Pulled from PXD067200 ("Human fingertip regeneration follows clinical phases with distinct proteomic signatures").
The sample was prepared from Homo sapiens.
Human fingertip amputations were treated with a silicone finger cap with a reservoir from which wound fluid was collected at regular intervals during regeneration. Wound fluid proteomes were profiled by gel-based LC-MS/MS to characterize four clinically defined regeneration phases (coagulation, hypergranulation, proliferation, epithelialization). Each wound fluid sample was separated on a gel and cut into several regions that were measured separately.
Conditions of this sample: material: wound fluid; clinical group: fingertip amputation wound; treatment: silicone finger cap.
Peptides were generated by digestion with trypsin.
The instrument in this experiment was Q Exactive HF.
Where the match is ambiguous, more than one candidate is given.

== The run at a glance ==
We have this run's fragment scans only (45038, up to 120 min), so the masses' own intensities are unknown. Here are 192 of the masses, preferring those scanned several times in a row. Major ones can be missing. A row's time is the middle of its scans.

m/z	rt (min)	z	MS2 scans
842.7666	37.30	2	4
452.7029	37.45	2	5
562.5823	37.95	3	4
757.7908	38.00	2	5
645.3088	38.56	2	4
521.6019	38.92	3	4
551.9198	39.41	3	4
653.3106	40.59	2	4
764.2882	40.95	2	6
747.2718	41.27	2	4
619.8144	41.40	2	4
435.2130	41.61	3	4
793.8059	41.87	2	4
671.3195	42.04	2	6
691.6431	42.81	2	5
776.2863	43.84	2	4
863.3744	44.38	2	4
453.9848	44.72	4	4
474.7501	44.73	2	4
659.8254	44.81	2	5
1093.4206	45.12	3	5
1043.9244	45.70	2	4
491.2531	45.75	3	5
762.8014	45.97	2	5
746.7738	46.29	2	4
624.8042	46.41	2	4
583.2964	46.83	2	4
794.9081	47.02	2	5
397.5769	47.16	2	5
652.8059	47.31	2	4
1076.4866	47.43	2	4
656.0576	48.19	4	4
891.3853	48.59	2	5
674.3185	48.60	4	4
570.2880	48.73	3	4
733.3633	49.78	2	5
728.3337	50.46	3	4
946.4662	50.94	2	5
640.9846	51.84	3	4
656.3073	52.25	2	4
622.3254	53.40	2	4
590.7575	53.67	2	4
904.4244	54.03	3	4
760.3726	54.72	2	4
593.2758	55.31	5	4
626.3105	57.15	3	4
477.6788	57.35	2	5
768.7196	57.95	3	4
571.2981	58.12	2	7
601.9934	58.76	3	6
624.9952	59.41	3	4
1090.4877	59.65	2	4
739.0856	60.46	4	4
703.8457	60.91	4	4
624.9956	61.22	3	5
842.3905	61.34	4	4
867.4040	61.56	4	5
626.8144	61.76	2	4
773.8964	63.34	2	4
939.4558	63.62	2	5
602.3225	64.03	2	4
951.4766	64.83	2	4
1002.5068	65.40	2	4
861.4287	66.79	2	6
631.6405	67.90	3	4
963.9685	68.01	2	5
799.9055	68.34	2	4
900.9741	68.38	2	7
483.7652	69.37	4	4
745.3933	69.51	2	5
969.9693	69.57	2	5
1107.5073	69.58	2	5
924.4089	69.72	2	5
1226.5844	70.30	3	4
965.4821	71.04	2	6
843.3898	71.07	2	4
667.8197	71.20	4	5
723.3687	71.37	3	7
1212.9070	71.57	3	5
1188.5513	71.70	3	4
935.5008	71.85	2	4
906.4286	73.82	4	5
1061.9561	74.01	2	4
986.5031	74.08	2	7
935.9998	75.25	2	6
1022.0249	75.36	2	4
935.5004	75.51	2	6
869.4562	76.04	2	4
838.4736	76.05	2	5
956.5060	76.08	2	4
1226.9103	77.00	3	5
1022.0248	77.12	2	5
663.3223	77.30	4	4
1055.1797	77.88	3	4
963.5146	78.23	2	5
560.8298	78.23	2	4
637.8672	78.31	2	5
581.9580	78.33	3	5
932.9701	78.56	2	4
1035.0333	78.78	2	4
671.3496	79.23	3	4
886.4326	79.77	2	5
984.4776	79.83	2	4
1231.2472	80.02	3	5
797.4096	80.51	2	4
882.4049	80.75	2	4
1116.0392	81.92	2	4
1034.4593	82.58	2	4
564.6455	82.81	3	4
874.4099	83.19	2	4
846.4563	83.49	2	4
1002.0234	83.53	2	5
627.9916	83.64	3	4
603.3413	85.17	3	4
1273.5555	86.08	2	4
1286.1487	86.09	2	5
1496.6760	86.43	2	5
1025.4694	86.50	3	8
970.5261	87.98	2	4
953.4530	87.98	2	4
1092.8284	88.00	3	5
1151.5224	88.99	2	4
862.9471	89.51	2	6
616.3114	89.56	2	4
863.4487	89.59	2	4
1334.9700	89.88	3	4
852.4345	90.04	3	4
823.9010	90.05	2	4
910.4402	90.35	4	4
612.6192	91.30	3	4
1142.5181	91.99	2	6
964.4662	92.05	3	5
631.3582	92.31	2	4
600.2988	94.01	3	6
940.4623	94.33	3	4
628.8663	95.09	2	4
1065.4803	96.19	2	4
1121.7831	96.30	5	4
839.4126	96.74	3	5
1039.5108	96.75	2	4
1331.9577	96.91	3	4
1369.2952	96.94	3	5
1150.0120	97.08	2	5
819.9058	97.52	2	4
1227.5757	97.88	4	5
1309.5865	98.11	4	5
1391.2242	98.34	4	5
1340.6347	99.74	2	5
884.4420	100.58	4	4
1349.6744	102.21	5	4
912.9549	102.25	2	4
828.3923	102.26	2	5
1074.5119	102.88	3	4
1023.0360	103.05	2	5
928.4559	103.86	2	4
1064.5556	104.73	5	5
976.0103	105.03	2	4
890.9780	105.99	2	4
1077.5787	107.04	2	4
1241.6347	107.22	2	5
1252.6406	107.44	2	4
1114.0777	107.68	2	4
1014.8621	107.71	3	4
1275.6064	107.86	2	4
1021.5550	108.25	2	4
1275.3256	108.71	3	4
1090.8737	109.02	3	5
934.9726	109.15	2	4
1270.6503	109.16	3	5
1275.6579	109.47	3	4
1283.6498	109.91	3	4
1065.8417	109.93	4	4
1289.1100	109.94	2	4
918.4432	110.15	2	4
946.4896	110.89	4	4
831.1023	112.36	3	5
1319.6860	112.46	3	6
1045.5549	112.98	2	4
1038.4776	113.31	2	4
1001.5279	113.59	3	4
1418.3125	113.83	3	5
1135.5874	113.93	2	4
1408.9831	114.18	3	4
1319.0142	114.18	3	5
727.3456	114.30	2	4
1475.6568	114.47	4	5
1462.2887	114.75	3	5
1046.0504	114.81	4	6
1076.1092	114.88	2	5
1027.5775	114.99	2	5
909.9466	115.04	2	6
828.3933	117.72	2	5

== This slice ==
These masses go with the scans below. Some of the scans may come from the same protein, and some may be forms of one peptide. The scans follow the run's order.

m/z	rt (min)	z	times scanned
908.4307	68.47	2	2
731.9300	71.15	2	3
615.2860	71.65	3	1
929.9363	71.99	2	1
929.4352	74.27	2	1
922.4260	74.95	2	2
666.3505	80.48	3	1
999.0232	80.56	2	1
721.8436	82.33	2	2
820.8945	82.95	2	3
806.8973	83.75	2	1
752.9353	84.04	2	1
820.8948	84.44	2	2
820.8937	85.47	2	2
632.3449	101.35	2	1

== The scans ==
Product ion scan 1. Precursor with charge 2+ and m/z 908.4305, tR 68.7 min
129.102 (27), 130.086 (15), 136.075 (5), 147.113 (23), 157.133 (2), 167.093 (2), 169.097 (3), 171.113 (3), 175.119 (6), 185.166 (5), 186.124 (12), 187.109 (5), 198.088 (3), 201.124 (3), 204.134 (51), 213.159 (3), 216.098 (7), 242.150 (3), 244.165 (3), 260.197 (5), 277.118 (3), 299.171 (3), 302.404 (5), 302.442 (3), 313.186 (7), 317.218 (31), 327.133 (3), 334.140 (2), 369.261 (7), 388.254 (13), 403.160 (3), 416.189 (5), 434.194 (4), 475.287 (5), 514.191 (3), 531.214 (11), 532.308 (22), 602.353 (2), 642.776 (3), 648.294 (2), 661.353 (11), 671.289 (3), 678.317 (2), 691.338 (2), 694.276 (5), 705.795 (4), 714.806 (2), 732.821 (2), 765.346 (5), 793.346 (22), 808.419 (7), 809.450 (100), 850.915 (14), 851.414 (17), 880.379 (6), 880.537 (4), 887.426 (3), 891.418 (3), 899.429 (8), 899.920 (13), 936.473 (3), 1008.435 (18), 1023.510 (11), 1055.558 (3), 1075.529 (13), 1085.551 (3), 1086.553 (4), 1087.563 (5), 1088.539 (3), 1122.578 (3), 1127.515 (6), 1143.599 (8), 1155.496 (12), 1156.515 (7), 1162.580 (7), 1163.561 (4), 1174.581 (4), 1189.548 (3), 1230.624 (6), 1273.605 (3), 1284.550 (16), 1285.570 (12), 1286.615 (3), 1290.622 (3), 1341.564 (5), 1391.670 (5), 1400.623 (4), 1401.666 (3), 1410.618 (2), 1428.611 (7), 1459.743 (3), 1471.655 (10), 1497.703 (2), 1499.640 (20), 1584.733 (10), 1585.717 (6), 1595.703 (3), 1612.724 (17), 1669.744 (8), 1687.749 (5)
Annotation: 129.102 -> y_1-H2O; 130.086 -> y_1-NH3; 136.075 -> imm(Y); 147.113 -> y_1; 171.113 -> internal LG; 186.124 -> y_2-H2O; 187.109 -> y_2-NH3; 198.088 -> internal SQ-H2O; 204.134 -> y_2; 216.098 -> internal SQ; 242.150 -> internal ALG; 277.118 -> internal FE; 317.218 -> y_3; 334.140 -> internal FEG; 388.254 -> y_4; 416.189 -> b_4; 475.287 -> y_5; 514.191 -> b_5-NH3; 531.214 -> b_5; 532.308 -> y_6; 642.776 -> b_11²⁺; 661.353 -> y_7; 671.289 -> b_12²⁺; 694.276 -> b_6; 705.795 -> b_13-H2O²⁺; 714.806 -> b_13²⁺; 793.346 -> b_7; 808.419 -> y_8; 850.915 -> y_16²⁺; 851.414 -> y_16²⁺+i; 880.379 -> b_8; 899.429 -> prec-H2O²⁺; 899.920 -> prec-NH3²⁺; 936.473 -> y_9; 1008.435 -> b_9; 1023.510 -> y_10; 1122.578 -> y_11; 1127.515 -> a_10; 1155.496 -> b_10; 1284.550 -> b_11; 1341.564 -> b_12; 1428.611 -> b_13; 1499.640 -> b_14; 1584.733 -> a_15; 1595.703 -> b_15-NH3; 1612.724 -> b_15; 1669.744 -> b_16
Peptide: DSGRDYVSQFEGSALGK 0.99

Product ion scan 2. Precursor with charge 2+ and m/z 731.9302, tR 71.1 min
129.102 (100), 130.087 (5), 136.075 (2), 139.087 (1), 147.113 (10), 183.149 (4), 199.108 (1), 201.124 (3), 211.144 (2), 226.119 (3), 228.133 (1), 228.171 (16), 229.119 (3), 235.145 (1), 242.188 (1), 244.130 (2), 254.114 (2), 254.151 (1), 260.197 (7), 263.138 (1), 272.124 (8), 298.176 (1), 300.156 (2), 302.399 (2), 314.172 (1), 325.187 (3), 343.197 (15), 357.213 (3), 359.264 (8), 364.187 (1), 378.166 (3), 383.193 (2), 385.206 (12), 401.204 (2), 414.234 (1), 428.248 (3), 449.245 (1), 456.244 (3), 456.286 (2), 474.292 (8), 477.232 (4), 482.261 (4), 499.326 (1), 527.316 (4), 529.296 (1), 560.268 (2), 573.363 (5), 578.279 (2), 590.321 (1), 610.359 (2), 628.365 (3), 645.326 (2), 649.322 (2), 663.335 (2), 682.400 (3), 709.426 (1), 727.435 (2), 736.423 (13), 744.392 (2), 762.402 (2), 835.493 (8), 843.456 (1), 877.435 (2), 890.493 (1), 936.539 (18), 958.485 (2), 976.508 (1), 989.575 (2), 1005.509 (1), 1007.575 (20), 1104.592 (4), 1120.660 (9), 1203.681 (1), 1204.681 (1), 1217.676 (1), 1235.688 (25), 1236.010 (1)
Annotation: 129.102 -> y_1-H2O; 130.087 -> y_1-NH3; 136.075 -> imm(Y); 147.113 -> y_1; 201.124 -> internal TV; 211.144 -> b_2-NH3; 228.171 -> b_2; 229.119 -> internal DL; 235.145 -> internal VY-CO; 242.188 -> y_2-H2O; 244.130 -> internal KD; 260.197 -> y_2; 263.138 -> internal VY; 300.156 -> internal DLA; 314.172 -> internal VDV; 325.187 -> b_3-H2O; 343.197 -> b_3; 357.213 -> internal KDL; 359.264 -> y_3; 364.187 -> internal TVY; 378.166 -> internal YVD; 401.204 -> internal DLAT; 428.248 -> internal KDLA; 456.286 -> b_4; 474.292 -> y_4; 477.232 -> internal VYVD; 499.326 -> a_5; 527.316 -> b_5; 573.363 -> y_5; 610.359 -> b_6-H2O; 628.365 -> b_6; 682.400 -> y_12²⁺; 709.426 -> b_7-H2O; 727.435 -> b_7; 736.423 -> y_6; 835.493 -> y_7; 890.493 -> b_8; 936.539 -> y_8; 989.575 -> b_9; 1007.575 -> y_9; 1104.592 -> b_10; 1120.660 -> y_10; 1217.676 -> y_11-H2O; 1235.688 -> y_11
Peptide: VKDLATVYVDVLK 0.99

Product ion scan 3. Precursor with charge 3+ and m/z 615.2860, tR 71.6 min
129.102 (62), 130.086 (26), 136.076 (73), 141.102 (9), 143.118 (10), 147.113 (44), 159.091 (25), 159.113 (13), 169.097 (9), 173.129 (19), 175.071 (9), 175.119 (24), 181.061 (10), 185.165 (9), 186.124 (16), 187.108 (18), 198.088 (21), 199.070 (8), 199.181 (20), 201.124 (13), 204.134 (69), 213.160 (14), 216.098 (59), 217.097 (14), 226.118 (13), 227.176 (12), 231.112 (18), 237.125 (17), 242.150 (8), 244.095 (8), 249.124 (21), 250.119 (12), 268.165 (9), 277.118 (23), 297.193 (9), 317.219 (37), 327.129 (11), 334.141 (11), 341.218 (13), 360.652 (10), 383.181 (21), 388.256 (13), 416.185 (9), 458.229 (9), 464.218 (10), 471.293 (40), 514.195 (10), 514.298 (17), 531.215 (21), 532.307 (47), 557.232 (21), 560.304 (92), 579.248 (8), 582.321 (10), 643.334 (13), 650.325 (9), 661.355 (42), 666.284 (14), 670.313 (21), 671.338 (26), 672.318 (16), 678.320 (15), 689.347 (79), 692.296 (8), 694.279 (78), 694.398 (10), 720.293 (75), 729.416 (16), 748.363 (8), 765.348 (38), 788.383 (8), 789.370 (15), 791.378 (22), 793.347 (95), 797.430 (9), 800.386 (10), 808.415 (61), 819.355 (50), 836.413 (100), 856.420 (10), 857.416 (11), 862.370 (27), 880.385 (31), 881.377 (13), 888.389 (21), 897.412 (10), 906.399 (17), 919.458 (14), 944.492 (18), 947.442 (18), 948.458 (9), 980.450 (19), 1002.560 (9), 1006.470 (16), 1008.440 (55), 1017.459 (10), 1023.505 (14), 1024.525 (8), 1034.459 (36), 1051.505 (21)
Against scan 1, this peptide measures about 27.99 Da heavier. Recurring here: that scan's b_6, b_7, b_8, b_9, y_1, y_2, y_3 and y_4. Shifted by that mass: scan 1's y_6 to 560.304, y_7 to 689.347, y_8 to 836.413, y_10 to 1051.505.
Annotation: 129.102 -> y_1-H2O; 130.086 -> y_1-NH3; 136.076 -> imm(Y); 147.113 -> y_1; 159.113 -> y_3²⁺; 175.071 -> a_2; 186.124 -> y_2-H2O; 187.108 -> y_2-NH3; 198.088 -> internal SQ-H2O; 204.134 -> y_2; 216.098 -> internal SQ; 242.150 -> internal ALG; 244.095 -> internal GS[+27.9949]A; 249.124 -> internal FE-CO; 277.118 -> internal FE; 317.219 -> y_3; 334.141 -> internal FEG; 388.256 -> y_4; 416.185 -> b_4; 514.195 -> b_5-NH3; 531.215 -> b_5; 560.304 -> y_6; 666.284 -> a_6; 671.338 -> y_7-H2O; 672.318 -> y_7-NH3; 689.347 -> y_7; 694.279 -> b_6; 720.293 -> b_13-NH3²⁺; 793.347 -> b_7; 836.413 -> y_8; 862.370 -> b_8-H2O; 880.385 -> b_8; 947.442 -> y_9-NH3; 980.450 -> a_9; 1008.440 -> b_9; 1051.505 -> y_10
Peptide: DSGRDYVSQFEGS[+27.9949]ALGK 0.85

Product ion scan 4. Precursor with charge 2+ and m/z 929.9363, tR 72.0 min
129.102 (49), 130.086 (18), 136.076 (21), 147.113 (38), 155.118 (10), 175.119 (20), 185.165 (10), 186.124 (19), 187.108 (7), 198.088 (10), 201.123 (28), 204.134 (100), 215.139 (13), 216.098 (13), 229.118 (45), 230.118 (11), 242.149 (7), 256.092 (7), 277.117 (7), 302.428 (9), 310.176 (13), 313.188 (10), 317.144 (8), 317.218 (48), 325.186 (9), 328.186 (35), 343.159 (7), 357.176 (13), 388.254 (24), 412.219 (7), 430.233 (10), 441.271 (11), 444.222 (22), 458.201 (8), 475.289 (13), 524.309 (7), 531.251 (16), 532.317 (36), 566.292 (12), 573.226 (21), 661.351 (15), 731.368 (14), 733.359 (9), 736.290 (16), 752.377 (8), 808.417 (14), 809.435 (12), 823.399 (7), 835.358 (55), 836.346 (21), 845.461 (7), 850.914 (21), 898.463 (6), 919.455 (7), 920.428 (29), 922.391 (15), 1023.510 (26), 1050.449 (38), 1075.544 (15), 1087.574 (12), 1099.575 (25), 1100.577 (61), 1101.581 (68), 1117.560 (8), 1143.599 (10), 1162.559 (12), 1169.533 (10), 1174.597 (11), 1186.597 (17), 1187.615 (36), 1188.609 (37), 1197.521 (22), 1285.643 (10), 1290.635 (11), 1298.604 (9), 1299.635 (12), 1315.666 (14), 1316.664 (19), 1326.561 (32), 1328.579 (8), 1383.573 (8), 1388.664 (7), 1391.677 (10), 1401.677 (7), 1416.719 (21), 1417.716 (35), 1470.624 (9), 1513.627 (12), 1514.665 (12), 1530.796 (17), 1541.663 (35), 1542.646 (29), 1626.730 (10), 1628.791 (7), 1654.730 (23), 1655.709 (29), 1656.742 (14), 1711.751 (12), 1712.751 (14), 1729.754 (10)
Against scan 1, the neutral mass is about 43.01 Da heavier. The peaks in common include that scan's y_2, y_3, y_4, y_5, y_7, y_8, y_10 and y_16²⁺. Shifted by that mass: scan 1's b_7 to 836.346, b_14 to 1542.646, b_16 to 1712.751.
Annotation: 129.102 -> y_1-H2O; 130.086 -> y_1-NH3; 136.076 -> imm(Y); 147.113 -> y_1; 186.124 -> y_2-H2O; 187.108 -> y_2-NH3; 198.088 -> internal GSA-H2O; 204.134 -> y_2; 216.098 -> internal GSA; 242.149 -> internal ALG; 317.218 -> y_3; 388.254 -> y_4; 475.289 -> y_5; 661.351 -> y_7; 808.417 -> y_8; 836.346 -> b_7; 850.914 -> y_16²⁺; 919.455 -> y_9-NH3; 1023.510 -> y_10; 1285.643 -> y_12; 1542.646 -> b_14; 1712.751 -> b_16
Peptide: [+43.0058]-DSGRDYVSQFEGSALGK 0.85

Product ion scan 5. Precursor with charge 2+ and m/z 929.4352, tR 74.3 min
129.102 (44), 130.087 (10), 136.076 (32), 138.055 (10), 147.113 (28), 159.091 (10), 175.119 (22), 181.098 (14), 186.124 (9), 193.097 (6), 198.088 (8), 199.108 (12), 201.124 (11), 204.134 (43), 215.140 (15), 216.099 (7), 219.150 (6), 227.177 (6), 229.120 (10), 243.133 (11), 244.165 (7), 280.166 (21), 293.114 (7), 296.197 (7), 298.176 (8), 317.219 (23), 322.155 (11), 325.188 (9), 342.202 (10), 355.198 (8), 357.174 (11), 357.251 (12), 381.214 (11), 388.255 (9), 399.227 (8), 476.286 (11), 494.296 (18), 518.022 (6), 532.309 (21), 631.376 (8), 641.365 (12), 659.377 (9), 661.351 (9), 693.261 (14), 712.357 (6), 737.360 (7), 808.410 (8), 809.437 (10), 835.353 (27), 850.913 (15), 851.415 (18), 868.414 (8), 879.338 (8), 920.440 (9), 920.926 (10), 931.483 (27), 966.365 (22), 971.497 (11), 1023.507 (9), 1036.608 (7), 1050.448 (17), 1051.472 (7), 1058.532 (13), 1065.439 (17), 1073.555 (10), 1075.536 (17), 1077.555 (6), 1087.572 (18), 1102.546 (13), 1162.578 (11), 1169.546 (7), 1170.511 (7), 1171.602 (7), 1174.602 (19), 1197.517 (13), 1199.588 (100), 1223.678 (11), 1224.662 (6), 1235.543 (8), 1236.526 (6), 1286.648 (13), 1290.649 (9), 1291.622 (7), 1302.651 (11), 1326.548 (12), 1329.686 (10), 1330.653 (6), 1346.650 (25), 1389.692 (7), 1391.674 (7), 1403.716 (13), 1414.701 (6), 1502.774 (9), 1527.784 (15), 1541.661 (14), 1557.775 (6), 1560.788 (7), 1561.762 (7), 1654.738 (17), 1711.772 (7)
Relative to scan 1, this peptide measures about 42.01 Da heavier. Shared peaks include scan 1's y_2, y_3, y_4, y_6, y_7, y_8, y_10 and y_16²⁺. Shifted by that mass: scan 1's b_7 to 835.353, b_9 to 1050.448, b_10 to 1197.517, b_11 to 1326.548, b_14 to 1541.661.
Annotation: 129.102 -> y_1-H2O; 130.087 -> y_1-NH3; 136.076 -> imm(Y); 147.113 -> y_1; 186.124 -> y_2-H2O; 198.088 -> internal GSA-H2O; 204.134 -> y_2; 216.099 -> internal GSA; 317.219 -> y_3; 388.255 -> y_4; 532.309 -> y_6; 661.351 -> y_7; 808.410 -> y_8; 835.353 -> b_7; 850.913 -> y_16²⁺; 851.415 -> y_16²⁺+i; 920.440 -> prec-H2O²⁺; 920.926 -> prec-NH3²⁺; 1023.507 -> y_10; 1050.448 -> b_9; 1197.517 -> b_10; 1326.548 -> b_11; 1541.661 -> b_14; 1654.738 -> b_15; 1711.772 -> b_16
Peptide: [+42.0106]-DSGRDYVSQFEGSALGK 0.70

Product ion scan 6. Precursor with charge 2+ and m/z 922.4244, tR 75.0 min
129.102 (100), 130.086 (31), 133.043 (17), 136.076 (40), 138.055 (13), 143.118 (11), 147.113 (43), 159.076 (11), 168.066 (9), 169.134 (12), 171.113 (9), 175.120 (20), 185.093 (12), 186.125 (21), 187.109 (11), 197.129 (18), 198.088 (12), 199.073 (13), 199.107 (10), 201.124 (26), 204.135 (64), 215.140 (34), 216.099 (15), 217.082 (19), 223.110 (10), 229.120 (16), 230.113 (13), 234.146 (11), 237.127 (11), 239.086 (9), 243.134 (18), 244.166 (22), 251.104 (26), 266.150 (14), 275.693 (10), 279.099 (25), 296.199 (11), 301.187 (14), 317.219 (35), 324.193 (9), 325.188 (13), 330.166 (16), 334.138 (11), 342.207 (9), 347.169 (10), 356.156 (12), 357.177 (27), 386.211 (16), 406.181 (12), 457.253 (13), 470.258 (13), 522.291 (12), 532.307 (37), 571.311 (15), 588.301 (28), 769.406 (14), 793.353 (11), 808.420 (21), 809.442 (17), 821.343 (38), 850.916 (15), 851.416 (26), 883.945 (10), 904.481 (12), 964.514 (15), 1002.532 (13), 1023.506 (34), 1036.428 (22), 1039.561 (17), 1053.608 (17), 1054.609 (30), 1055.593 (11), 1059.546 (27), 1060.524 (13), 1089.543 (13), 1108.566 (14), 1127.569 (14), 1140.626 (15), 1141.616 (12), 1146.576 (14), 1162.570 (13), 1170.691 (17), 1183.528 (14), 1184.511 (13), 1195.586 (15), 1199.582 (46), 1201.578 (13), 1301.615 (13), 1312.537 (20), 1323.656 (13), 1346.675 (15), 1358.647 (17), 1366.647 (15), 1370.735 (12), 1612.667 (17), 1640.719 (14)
Annotation: 129.102 -> y_1-H2O; 130.086 -> y_1-NH3; 136.076 -> imm(Y); 147.113 -> y_1; 186.125 -> y_2-H2O; 187.109 -> y_2-NH3; 198.088 -> internal GSA-H2O; 204.135 -> y_2; 216.099 -> internal GSA; 317.219 -> y_3; 334.138 -> internal FEG; 532.307 -> y_6; 793.353 -> a_7; 808.420 -> y_8; 821.343 -> b_7; 850.916 -> y_16²⁺; 851.416 -> y_16²⁺+i; 1023.506 -> y_10; 1036.428 -> b_9; 1312.537 -> b_11; 1640.719 -> b_15
Peptide: [+27.9949]-DSGRDYVSQFEGSALGK 0.35

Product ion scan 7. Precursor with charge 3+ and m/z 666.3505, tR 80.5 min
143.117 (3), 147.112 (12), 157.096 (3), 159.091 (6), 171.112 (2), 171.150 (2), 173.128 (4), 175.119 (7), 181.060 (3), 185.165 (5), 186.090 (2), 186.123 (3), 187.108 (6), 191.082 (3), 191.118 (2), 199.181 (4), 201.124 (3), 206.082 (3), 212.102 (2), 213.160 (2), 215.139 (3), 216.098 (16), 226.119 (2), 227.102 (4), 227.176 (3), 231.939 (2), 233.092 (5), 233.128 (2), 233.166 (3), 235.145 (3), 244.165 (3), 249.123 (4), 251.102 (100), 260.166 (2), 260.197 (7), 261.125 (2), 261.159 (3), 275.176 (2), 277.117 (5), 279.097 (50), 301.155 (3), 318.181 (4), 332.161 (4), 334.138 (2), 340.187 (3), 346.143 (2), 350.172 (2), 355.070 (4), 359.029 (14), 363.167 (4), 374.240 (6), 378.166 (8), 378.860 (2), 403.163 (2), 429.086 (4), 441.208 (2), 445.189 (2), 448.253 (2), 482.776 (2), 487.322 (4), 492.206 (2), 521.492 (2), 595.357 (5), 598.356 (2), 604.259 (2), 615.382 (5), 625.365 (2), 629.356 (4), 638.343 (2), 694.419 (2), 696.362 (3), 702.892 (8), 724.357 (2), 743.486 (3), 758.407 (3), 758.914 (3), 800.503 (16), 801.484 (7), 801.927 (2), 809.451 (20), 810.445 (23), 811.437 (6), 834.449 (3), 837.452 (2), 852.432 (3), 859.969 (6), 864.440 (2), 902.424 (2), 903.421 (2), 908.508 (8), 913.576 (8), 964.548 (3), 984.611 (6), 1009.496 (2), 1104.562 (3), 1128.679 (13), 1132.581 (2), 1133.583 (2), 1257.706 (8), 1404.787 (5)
Annotation: 143.117 -> internal LG-CO; 147.112 -> y_1; 171.112 -> internal LG; 186.123 -> internal GK; 187.108 -> internal VS; 216.098 -> internal SQ; 244.165 -> y_4²⁺; 249.123 -> internal FE-CO; 251.102 -> a_2; 260.197 -> y_2; 277.117 -> internal FE; 279.097 -> b_2; 334.138 -> internal FEG; 350.172 -> a_3; 363.167 -> internal SQF; 374.240 -> y_3; 378.166 -> b_3; 487.322 -> y_4; 492.206 -> internal SQFE; 598.356 -> y_5-NH3; 615.382 -> y_5; 629.356 -> y_12²⁺; 702.892 -> y_13²⁺; 743.486 -> y_6; 758.407 -> y_14-NH3²⁺; 758.914 -> y_14-NH3²⁺+i; 800.503 -> y_7; 801.927 -> y_15-NH3²⁺; 810.445 -> y_15²⁺; 859.969 -> y_16²⁺; 913.576 -> y_8; 984.611 -> y_9; 1128.679 -> y_11; 1257.706 -> y_12; 1404.787 -> y_13
Peptide: DYVSQFEGSALGKQLNLK 0.99

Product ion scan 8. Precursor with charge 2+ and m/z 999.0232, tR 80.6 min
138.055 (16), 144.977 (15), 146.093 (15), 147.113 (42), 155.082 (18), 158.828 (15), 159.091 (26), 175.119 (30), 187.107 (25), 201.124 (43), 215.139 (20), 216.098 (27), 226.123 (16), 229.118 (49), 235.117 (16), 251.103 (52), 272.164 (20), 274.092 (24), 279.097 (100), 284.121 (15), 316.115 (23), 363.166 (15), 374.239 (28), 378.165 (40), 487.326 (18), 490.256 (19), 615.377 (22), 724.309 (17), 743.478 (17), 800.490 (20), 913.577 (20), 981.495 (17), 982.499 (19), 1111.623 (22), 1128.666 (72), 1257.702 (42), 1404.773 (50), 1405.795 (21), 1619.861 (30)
Same neutral mass as scan 7, in a different charge state and at about the same time. Recurring here: that scan's y_4, y_5, y_6, y_7, y_8, y_11, y_12 and y_13.
Annotation: 147.113 -> y_1; 187.107 -> internal VS; 216.098 -> internal SQ; 251.103 -> a_2; 279.097 -> b_2; 363.166 -> internal SQF; 374.239 -> y_3; 378.165 -> b_3; 487.326 -> y_4; 615.377 -> y_5; 743.478 -> y_6; 800.490 -> y_7; 913.577 -> y_8; 1111.623 -> y_11-NH3; 1128.666 -> y_11; 1257.702 -> y_12; 1404.773 -> y_13; 1619.861 -> y_15
Peptide: DYVSQFEGSALGKQLNLK 0.99

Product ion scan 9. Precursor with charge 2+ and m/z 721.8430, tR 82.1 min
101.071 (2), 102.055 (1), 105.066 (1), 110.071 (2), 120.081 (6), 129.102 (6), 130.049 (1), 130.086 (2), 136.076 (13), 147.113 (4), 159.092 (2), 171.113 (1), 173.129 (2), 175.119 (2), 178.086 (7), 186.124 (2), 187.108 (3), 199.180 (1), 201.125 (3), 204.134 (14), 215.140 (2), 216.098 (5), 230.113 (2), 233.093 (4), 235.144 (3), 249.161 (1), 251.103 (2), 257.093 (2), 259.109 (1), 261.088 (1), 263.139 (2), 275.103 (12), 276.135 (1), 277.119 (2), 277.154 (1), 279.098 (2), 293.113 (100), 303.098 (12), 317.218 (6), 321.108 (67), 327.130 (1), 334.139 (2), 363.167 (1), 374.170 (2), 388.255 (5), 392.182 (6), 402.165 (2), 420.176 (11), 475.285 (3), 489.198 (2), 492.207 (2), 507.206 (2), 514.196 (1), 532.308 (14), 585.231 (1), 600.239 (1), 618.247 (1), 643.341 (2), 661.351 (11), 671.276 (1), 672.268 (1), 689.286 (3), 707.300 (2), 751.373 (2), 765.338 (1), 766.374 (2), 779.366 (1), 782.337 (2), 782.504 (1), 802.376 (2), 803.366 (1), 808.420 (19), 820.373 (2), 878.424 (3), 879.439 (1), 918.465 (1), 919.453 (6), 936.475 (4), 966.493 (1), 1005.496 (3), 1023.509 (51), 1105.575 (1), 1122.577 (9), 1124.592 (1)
Relative to scan 1, this peptide measures about 373.18 Da lighter. The peaks in common include that scan's y_4, y_5, y_6, y_7, y_8, y_9, y_10 and y_11. Shifted by that mass: that scan's b_6 to 321.108 (b_2 here), b_7 to 420.176 (b_3 here), b_8 to 507.206 (b_4 here), b_10 to 782.337 (b_6 here).
Annotation: 101.071 -> imm(Q); 102.055 -> imm(E); 120.081 -> imm(F); 129.102 -> y_1-H2O; 130.049 -> a_1; 130.086 -> y_1-NH3; 136.076 -> imm(Y); 147.113 -> y_1; 171.113 -> internal LG; 186.124 -> y_2-H2O; 187.108 -> y_2-NH3; 204.134 -> y_2; 216.098 -> internal SQ; 235.144 -> internal YV-CO; 259.109 -> internal FE-H2O; 263.139 -> internal YV; 276.135 -> internal QF; 277.119 -> internal FE; 293.113 -> a_2; 303.098 -> b_2-H2O; 317.218 -> y_3; 321.108 -> b_2; 334.139 -> internal FEG; 363.167 -> internal SQF; 388.255 -> y_4; 392.182 -> a_3; 402.165 -> b_3-H2O; 420.176 -> b_3; 475.285 -> y_5; 489.198 -> b_4-H2O; 492.207 -> internal SQFE; 507.206 -> b_4; 532.308 -> y_6; 643.341 -> y_7-H2O; 661.351 -> y_7; 782.337 -> b_6; 808.420 -> y_8; 918.465 -> y_9-H2O; 919.453 -> y_9-NH3; 936.475 -> y_9; 1005.496 -> y_10-H2O; 1023.509 -> y_10; 1122.577 -> y_11
Peptide: [+42.0106]-DYVSQFEGSALGK 0.65

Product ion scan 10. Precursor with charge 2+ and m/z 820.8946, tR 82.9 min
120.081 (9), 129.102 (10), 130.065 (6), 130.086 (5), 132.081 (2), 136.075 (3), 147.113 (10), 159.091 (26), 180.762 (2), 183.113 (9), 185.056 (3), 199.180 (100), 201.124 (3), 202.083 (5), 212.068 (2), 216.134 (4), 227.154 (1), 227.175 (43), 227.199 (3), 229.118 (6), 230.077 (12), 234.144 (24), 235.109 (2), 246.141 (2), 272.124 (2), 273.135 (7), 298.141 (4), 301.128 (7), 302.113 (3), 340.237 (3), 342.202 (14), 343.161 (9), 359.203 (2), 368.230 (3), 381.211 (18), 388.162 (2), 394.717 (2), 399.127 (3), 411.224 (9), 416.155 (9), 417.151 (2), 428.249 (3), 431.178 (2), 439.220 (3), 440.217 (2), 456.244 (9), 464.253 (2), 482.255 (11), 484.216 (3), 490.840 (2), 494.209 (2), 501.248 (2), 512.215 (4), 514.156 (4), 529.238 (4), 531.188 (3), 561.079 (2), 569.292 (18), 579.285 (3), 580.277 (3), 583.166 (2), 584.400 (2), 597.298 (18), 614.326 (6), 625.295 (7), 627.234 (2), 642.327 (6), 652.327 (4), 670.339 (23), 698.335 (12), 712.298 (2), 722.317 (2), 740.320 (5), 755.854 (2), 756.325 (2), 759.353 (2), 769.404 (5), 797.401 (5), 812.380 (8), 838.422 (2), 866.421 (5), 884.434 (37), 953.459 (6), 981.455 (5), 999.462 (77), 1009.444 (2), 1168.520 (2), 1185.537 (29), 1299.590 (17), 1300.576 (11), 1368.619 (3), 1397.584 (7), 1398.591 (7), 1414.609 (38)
Annotation: 120.081 -> imm(F); 129.102 -> y_1-H2O; 130.086 -> y_1-NH3; 147.113 -> y_1; 159.091 -> imm(W); 183.113 -> internal VT-H2O; 199.180 -> a_2; 201.124 -> internal VT; 202.083 -> internal DN-CO; 216.134 -> y_2-H2O; 227.175 -> b_2; 229.118 -> internal LD; 230.077 -> internal DN; 234.144 -> y_2; 235.109 -> internal FS; 273.135 -> internal NW-CO; 301.128 -> internal NW; 302.113 -> internal WD; 342.202 -> b_3; 343.161 -> internal LDN; 381.211 -> y_3; 416.155 -> internal DNW; 428.249 -> a_4; 431.178 -> internal DS[+27.9949]VT; 439.220 -> b_4-NH3; 456.244 -> b_4; 464.253 -> y_4-H2O; 482.255 -> y_4; 529.238 -> internal LDNW; 569.292 -> y_5; 614.326 -> a_5; 625.295 -> b_5-NH3; 642.327 -> b_5; 652.327 -> y_6-H2O; 670.339 -> y_6; 740.320 -> b_6-NH3; 769.404 -> y_7; 812.380 -> prec-NH3²⁺; 866.421 -> y_8-H2O; 884.434 -> y_8; 981.455 -> y_9-H2O; 999.462 -> y_9; 1168.520 -> y_10-NH3; 1185.537 -> y_10; 1299.590 -> y_11; 1397.584 -> y_12-NH3; 1398.591 -> y_12-NH3+i; 1414.609 -> y_12
Peptide: LLDNWDS[+27.9949]VTSTFSK 0.75; else LLDNWDSVT[+27.9949]STFSK 0.10
The site of the modification is ambiguous.

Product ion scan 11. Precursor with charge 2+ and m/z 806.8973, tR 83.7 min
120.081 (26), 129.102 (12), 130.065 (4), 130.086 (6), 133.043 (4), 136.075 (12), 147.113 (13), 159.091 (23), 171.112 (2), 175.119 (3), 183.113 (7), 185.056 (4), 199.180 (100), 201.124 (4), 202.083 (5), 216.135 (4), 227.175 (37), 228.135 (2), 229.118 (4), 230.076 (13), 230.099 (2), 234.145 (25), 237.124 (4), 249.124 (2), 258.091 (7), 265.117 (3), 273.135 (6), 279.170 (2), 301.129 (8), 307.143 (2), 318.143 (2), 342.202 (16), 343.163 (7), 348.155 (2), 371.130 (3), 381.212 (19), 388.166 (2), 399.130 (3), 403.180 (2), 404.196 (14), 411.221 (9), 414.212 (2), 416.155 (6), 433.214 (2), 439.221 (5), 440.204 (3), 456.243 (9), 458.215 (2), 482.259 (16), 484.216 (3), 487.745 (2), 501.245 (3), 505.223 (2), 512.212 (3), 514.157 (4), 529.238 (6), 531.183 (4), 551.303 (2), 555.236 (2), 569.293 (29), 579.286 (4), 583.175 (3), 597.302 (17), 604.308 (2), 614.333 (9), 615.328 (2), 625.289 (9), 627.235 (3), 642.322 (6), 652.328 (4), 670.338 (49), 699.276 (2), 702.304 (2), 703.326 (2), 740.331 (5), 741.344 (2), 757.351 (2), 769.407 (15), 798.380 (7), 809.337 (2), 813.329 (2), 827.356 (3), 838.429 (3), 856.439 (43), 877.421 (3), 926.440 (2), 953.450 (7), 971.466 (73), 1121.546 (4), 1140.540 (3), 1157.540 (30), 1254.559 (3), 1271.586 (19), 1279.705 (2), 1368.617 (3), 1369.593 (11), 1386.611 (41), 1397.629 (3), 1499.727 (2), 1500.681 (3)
Annotation: 120.081 -> imm(F); 129.102 -> y_1-H2O; 130.086 -> y_1-NH3; 147.113 -> y_1; 159.091 -> imm(W); 183.113 -> internal VT-H2O; 199.180 -> a_2; 201.124 -> internal VT; 202.083 -> internal DN-CO; 216.135 -> y_2-H2O; 227.175 -> b_2; 229.118 -> internal LD; 230.076 -> internal DN; 234.145 -> y_2; 249.124 -> internal TF; 273.135 -> internal NW-CO; 301.129 -> internal NW; 342.202 -> b_3; 343.163 -> internal LDN; 381.212 -> y_3; 403.180 -> internal DSVT; 416.155 -> internal DNW; 439.221 -> b_4-NH3; 456.243 -> b_4; 482.259 -> y_4; 529.238 -> internal LDNW; 531.183 -> internal DNWD; 569.293 -> y_5; 625.289 -> b_5-NH3; 642.322 -> b_5; 652.328 -> y_6-H2O; 670.338 -> y_6; 741.344 -> y_13-H2O²⁺; 757.351 -> b_6; 769.407 -> y_7; 798.380 -> prec-NH3²⁺; 827.356 -> b_7-NH3; 838.429 -> y_8-H2O; 856.439 -> y_8; 953.450 -> y_9-H2O; 971.466 -> y_9; 1157.540 -> y_10; 1254.559 -> y_11-NH3; 1271.586 -> y_11; 1369.593 -> y_12-NH3; 1386.611 -> y_12
Peptide: LLDNWDSVTSTFSK 0.99

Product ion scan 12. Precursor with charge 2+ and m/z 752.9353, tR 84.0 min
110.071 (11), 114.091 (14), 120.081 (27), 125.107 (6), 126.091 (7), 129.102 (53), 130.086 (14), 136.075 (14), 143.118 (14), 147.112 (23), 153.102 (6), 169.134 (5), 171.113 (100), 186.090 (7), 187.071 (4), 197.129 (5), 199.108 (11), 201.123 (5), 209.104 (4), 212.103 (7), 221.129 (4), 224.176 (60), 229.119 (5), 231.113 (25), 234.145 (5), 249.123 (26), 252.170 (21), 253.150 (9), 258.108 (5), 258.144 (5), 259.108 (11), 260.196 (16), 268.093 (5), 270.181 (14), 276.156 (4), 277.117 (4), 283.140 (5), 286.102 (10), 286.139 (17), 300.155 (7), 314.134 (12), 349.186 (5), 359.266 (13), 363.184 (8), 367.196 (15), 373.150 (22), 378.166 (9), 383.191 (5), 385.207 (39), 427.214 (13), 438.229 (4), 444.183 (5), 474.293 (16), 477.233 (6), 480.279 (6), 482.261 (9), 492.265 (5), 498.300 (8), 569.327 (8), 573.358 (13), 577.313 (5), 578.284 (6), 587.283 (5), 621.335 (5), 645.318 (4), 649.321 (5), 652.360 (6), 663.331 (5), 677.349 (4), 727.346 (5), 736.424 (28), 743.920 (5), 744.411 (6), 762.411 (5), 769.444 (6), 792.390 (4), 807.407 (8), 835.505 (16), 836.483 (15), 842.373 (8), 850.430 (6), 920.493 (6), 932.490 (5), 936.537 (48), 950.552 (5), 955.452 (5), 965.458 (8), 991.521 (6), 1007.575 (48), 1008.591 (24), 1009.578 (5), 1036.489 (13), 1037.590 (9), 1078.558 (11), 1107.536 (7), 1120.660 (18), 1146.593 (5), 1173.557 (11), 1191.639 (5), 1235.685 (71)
Annotation: 114.091 -> a_1; 129.102 -> y_1-H2O; 130.086 -> y_1-NH3; 136.075 -> imm(Y); 147.112 -> y_1; 252.170 -> b_2-H2O; 253.150 -> b_2-NH3; 260.196 -> y_2; 270.181 -> b_2; 300.155 -> internal DLA; 359.266 -> y_3; 367.196 -> b_3-H2O; 378.166 -> internal YVD; 385.207 -> b_3; 474.293 -> y_4; 477.233 -> internal VYVD; 480.279 -> b_4-H2O; 569.327 -> b_5; 573.358 -> y_5; 652.360 -> b_6-H2O; 736.424 -> y_6; 743.920 -> prec-H2O²⁺; 744.411 -> prec-NH3²⁺; 769.444 -> b_7; 936.537 -> y_8; 1007.575 -> y_9; 1120.660 -> y_10; 1146.593 -> b_10; 1235.685 -> y_11
Peptide: [+42.0106]-VKDLATVYVDVLK 0.50; else VK[+42.0106]DLATVYVDVLK 0.40
The site of the modification is ambiguous.

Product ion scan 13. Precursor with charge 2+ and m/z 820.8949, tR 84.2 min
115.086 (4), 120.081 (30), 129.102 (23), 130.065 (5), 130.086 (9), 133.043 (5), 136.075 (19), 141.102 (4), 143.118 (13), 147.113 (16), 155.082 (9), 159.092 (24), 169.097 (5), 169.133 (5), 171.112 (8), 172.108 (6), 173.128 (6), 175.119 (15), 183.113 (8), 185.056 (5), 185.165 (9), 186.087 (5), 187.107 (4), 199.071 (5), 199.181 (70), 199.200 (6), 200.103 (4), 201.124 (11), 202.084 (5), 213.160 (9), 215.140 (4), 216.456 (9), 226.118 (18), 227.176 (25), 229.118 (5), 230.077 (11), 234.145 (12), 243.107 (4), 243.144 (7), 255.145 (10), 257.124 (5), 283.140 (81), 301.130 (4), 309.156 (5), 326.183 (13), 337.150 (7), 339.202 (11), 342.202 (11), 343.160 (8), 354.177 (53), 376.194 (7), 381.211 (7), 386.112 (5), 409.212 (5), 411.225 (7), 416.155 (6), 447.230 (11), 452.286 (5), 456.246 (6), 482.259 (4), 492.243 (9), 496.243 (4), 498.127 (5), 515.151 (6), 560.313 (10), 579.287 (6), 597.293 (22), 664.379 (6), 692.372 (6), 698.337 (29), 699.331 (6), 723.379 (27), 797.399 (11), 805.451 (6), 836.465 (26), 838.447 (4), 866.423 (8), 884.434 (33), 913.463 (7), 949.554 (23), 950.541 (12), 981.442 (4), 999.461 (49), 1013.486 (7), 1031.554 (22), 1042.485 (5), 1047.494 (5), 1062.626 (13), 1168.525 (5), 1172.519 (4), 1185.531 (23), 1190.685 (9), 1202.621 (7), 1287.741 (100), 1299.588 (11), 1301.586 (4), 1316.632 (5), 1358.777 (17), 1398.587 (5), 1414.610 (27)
Relative to scan 11, this peptide measures about 28.00 Da heavier. Shared peaks include that scan's b_2, b_3, b_4, y_1, y_2, y_3 and y_4. Shifted by that mass: scan 11's y_5 to 597.293, y_6 to 698.337, y_7 to 797.399, y_8 to 884.434, y_9 to 999.461.
Annotation: 120.081 -> imm(F); 129.102 -> y_1-H2O; 130.086 -> y_1-NH3; 147.113 -> y_1; 159.092 -> imm(W); 199.181 -> a_2; 227.176 -> b_2; 234.145 -> y_2; 342.202 -> b_3; 343.160 -> internal LDN; 381.211 -> y_3; 416.155 -> internal DNW; 456.246 -> b_4; 482.259 -> y_4; 579.287 -> y_5-H2O; 597.293 -> y_5; 698.337 -> y_6; 797.399 -> y_7; 866.423 -> y_8-H2O; 884.434 -> y_8; 981.442 -> y_9-H2O; 999.461 -> y_9; 1168.525 -> y_10-NH3; 1185.531 -> y_10; 1299.588 -> y_11; 1414.610 -> y_12
Peptide: LLDNWDSVTS[+27.9949]TFSK 0.80; else LLDNWDSVTST[+27.9949]FSK 0.05
The site of the modification is ambiguous.

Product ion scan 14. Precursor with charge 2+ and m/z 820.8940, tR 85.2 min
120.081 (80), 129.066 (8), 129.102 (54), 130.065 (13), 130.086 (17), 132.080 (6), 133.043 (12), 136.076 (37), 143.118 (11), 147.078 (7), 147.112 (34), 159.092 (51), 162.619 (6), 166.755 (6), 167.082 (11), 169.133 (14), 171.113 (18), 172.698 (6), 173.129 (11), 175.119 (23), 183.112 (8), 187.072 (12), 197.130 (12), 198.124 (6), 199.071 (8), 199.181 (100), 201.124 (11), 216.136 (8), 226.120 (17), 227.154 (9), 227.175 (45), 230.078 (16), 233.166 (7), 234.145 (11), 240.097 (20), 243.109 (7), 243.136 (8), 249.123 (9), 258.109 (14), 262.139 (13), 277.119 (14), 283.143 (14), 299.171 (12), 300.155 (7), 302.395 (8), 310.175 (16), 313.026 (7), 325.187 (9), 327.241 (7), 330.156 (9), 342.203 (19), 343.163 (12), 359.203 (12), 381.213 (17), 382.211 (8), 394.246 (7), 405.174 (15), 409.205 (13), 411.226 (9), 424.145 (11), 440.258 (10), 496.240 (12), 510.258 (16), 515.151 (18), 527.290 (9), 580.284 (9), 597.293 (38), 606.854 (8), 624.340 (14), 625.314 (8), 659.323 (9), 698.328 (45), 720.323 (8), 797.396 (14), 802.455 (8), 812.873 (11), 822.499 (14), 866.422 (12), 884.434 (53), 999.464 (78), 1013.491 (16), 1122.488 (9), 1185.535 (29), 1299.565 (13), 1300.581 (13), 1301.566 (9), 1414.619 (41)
Compared with scan 11, the neutral mass is about 27.99 Da heavier. Shared peaks include scan 11's b_2, b_3, y_1, y_2 and y_3. Shifted by that mass: that scan's y_4 to 510.258, y_5 to 597.293, y_6 to 698.328, y_7 to 797.396, y_8 to 884.434.
Annotation: 120.081 -> imm(F); 129.102 -> y_1-H2O; 130.086 -> y_1-NH3; 147.112 -> y_1; 159.092 -> imm(W); 173.129 -> internal VT-CO; 183.112 -> internal VT-H2O; 199.181 -> a_2; 201.124 -> internal VT; 216.136 -> y_2-H2O; 227.175 -> b_2; 230.078 -> internal DN; 234.145 -> y_2; 249.123 -> internal T[+27.9949]F-CO; 277.119 -> internal T[+27.9949]F; 342.203 -> b_3; 343.163 -> internal LDN; 381.213 -> y_3; 510.258 -> y_4; 597.293 -> y_5; 698.328 -> y_6; 797.396 -> y_7; 866.422 -> y_8-H2O; 884.434 -> y_8; 999.464 -> y_9; 1185.535 -> y_10; 1299.565 -> y_11; 1414.619 -> y_12
Peptide: LLDNWDSVTST[+27.9949]FSK 0.55; else LLDNWDSVTSTFS[+27.9949]K 0.30
The site of the modification is ambiguous.

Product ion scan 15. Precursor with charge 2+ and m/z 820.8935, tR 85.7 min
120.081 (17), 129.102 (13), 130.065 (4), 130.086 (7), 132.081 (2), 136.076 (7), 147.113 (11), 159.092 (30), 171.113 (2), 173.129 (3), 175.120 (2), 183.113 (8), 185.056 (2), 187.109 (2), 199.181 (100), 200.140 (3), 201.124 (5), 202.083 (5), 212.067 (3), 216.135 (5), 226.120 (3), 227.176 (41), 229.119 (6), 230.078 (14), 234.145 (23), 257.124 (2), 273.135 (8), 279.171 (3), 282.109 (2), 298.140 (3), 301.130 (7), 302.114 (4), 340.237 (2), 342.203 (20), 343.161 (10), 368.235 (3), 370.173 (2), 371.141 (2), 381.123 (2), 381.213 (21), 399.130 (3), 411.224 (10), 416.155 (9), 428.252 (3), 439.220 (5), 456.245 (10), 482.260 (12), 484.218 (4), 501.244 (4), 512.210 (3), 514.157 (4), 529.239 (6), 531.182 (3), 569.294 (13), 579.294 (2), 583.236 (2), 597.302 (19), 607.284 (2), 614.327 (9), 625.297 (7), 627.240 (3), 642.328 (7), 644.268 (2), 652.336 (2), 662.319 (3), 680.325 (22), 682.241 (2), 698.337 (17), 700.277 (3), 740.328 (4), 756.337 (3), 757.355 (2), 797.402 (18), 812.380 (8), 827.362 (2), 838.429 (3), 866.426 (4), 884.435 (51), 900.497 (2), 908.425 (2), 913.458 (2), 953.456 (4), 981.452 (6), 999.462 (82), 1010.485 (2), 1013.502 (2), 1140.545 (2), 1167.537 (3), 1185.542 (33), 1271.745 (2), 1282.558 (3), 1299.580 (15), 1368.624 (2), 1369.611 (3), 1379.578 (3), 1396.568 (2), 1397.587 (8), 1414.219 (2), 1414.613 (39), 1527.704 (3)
Relative to scan 11, the neutral mass is about 27.99 Da heavier. Recurring here: that scan's b_4, b_5, b_6, y_1, y_2, y_3, y_4 and y_5. Moved by the same mass: scan 11's y_6 to 698.337, y_7 to 797.402, y_8 to 884.435, y_9 to 999.462, y_10 to 1185.542.
Annotation: 120.081 -> imm(F); 129.102 -> y_1-H2O; 130.086 -> y_1-NH3; 147.113 -> y_1; 159.092 -> imm(W); 187.109 -> internal SV; 199.181 -> a_2; 201.124 -> internal LD-CO; 202.083 -> internal DN-CO; 216.135 -> y_2-H2O; 227.176 -> b_2; 229.119 -> internal LD; 230.078 -> internal DN; 234.145 -> y_2; 273.135 -> internal NW-CO; 301.130 -> internal NW; 302.114 -> internal WD; 342.203 -> b_3; 343.161 -> internal LDN; 381.213 -> y_3; 416.155 -> internal DNW; 428.252 -> a_4; 439.220 -> b_4-NH3; 456.245 -> b_4; 482.260 -> y_4; 529.239 -> internal LDNW; 531.182 -> internal DNWD; 569.294 -> y_5; 614.327 -> a_5; 625.297 -> b_5-NH3; 642.328 -> b_5; 680.325 -> y_6-H2O; 698.337 -> y_6; 740.328 -> b_6-NH3; 757.355 -> b_6; 797.402 -> y_7; 812.380 -> prec-NH3²⁺; 827.362 -> b_7-NH3; 866.426 -> y_8-H2O; 884.435 -> y_8; 981.452 -> y_9-H2O; 999.462 -> y_9; 1167.537 -> y_10-H2O; 1185.542 -> y_10; 1282.558 -> y_11-NH3; 1299.580 -> y_11; 1397.587 -> y_12-NH3; 1414.613 -> y_12; 1527.704 -> y_13
Peptide: LLDNWDSVT[+27.9949]STFSK 0.90

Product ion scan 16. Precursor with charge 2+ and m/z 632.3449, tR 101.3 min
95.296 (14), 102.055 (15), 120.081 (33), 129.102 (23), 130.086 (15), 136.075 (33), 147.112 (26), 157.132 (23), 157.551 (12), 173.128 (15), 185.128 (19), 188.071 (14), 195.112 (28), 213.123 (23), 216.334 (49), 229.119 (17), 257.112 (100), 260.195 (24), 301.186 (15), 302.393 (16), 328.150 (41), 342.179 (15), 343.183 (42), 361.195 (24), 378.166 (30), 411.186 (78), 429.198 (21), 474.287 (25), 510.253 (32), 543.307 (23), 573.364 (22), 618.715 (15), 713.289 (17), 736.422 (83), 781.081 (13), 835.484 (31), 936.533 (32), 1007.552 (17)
Compared with scan 2, the neutral mass is about 199.17 Da lighter. Recurring here: that scan's y_1, y_2, y_4, y_5, y_6, y_7 and y_8. Moved by the same mass: that scan's b_4 to 257.112 (b_2 here), b_5 to 328.150 (b_3 here), b_6 to 429.198 (b_4 here).
Annotation: 129.102 -> y_1-H2O; 130.086 -> y_1-NH3; 136.075 -> imm(Y); 147.112 -> y_1; 157.132 -> internal LA-CO; 185.128 -> internal LA; 229.119 -> a_2; 257.112 -> b_2; 260.195 -> y_2; 328.150 -> b_3; 378.166 -> internal YVD; 411.186 -> b_4-H2O; 429.198 -> b_4; 474.287 -> y_4; 510.253 -> b_5-H2O; 573.364 -> y_5; 736.422 -> y_6; 835.484 -> y_7; 936.533 -> y_8
Peptide: [+27.9949]-DLATVYVDVLK 0.90

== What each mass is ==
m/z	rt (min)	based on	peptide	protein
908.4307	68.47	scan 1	DSGRDYVSQFEGSALGK	APOA1
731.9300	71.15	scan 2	VKDLATVYVDVLK	APOA1
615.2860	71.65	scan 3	DSGRDYVSQFEGS[+27.9949]ALGK	APOA1
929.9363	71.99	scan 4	[+43.0058]-DSGRDYVSQFEGSALGK	APOA1
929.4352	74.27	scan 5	[+42.0106]-DSGRDYVSQFEGSALGK (uncertain)	APOA1, if the peptide is right
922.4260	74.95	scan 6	[+27.9949]-DSGRDYVSQFEGSALGK (only a guess)	APOA1, if the peptide is right
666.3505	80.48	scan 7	DYVSQFEGSALGKQLNLK	APOA1
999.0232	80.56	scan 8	DYVSQFEGSALGKQLNLK	APOA1
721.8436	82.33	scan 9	[+42.0106]-DYVSQFEGSALGK (uncertain)	APOA1, if the peptide is right
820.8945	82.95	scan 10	LLDNWDS[+27.9949]VTSTFSK (uncertain)	APOA1, if the peptide is right
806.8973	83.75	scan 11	LLDNWDSVTSTFSK	APOA1
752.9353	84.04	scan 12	[+42.0106]-VKDLATVYVDVLK (site uncertain)	APOA1
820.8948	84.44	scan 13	LLDNWDSVTS[+27.9949]TFSK (site uncertain)	APOA1
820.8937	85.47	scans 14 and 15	LLDNWDSVT[+27.9949]STFSK	APOA1
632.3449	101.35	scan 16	[+27.9949]-DLATVYVDVLK	APOA1

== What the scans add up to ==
- Scans 1, 2, 3, 4, 7, 8, 11, 12, 13, 14, 15 and 16: 5 peptides of Apolipoprotein A-I (APOA1, P02647). These scans cover residues 35-83 of its 267 residues. Scans 5, 6, 9 and 10 may belong here too.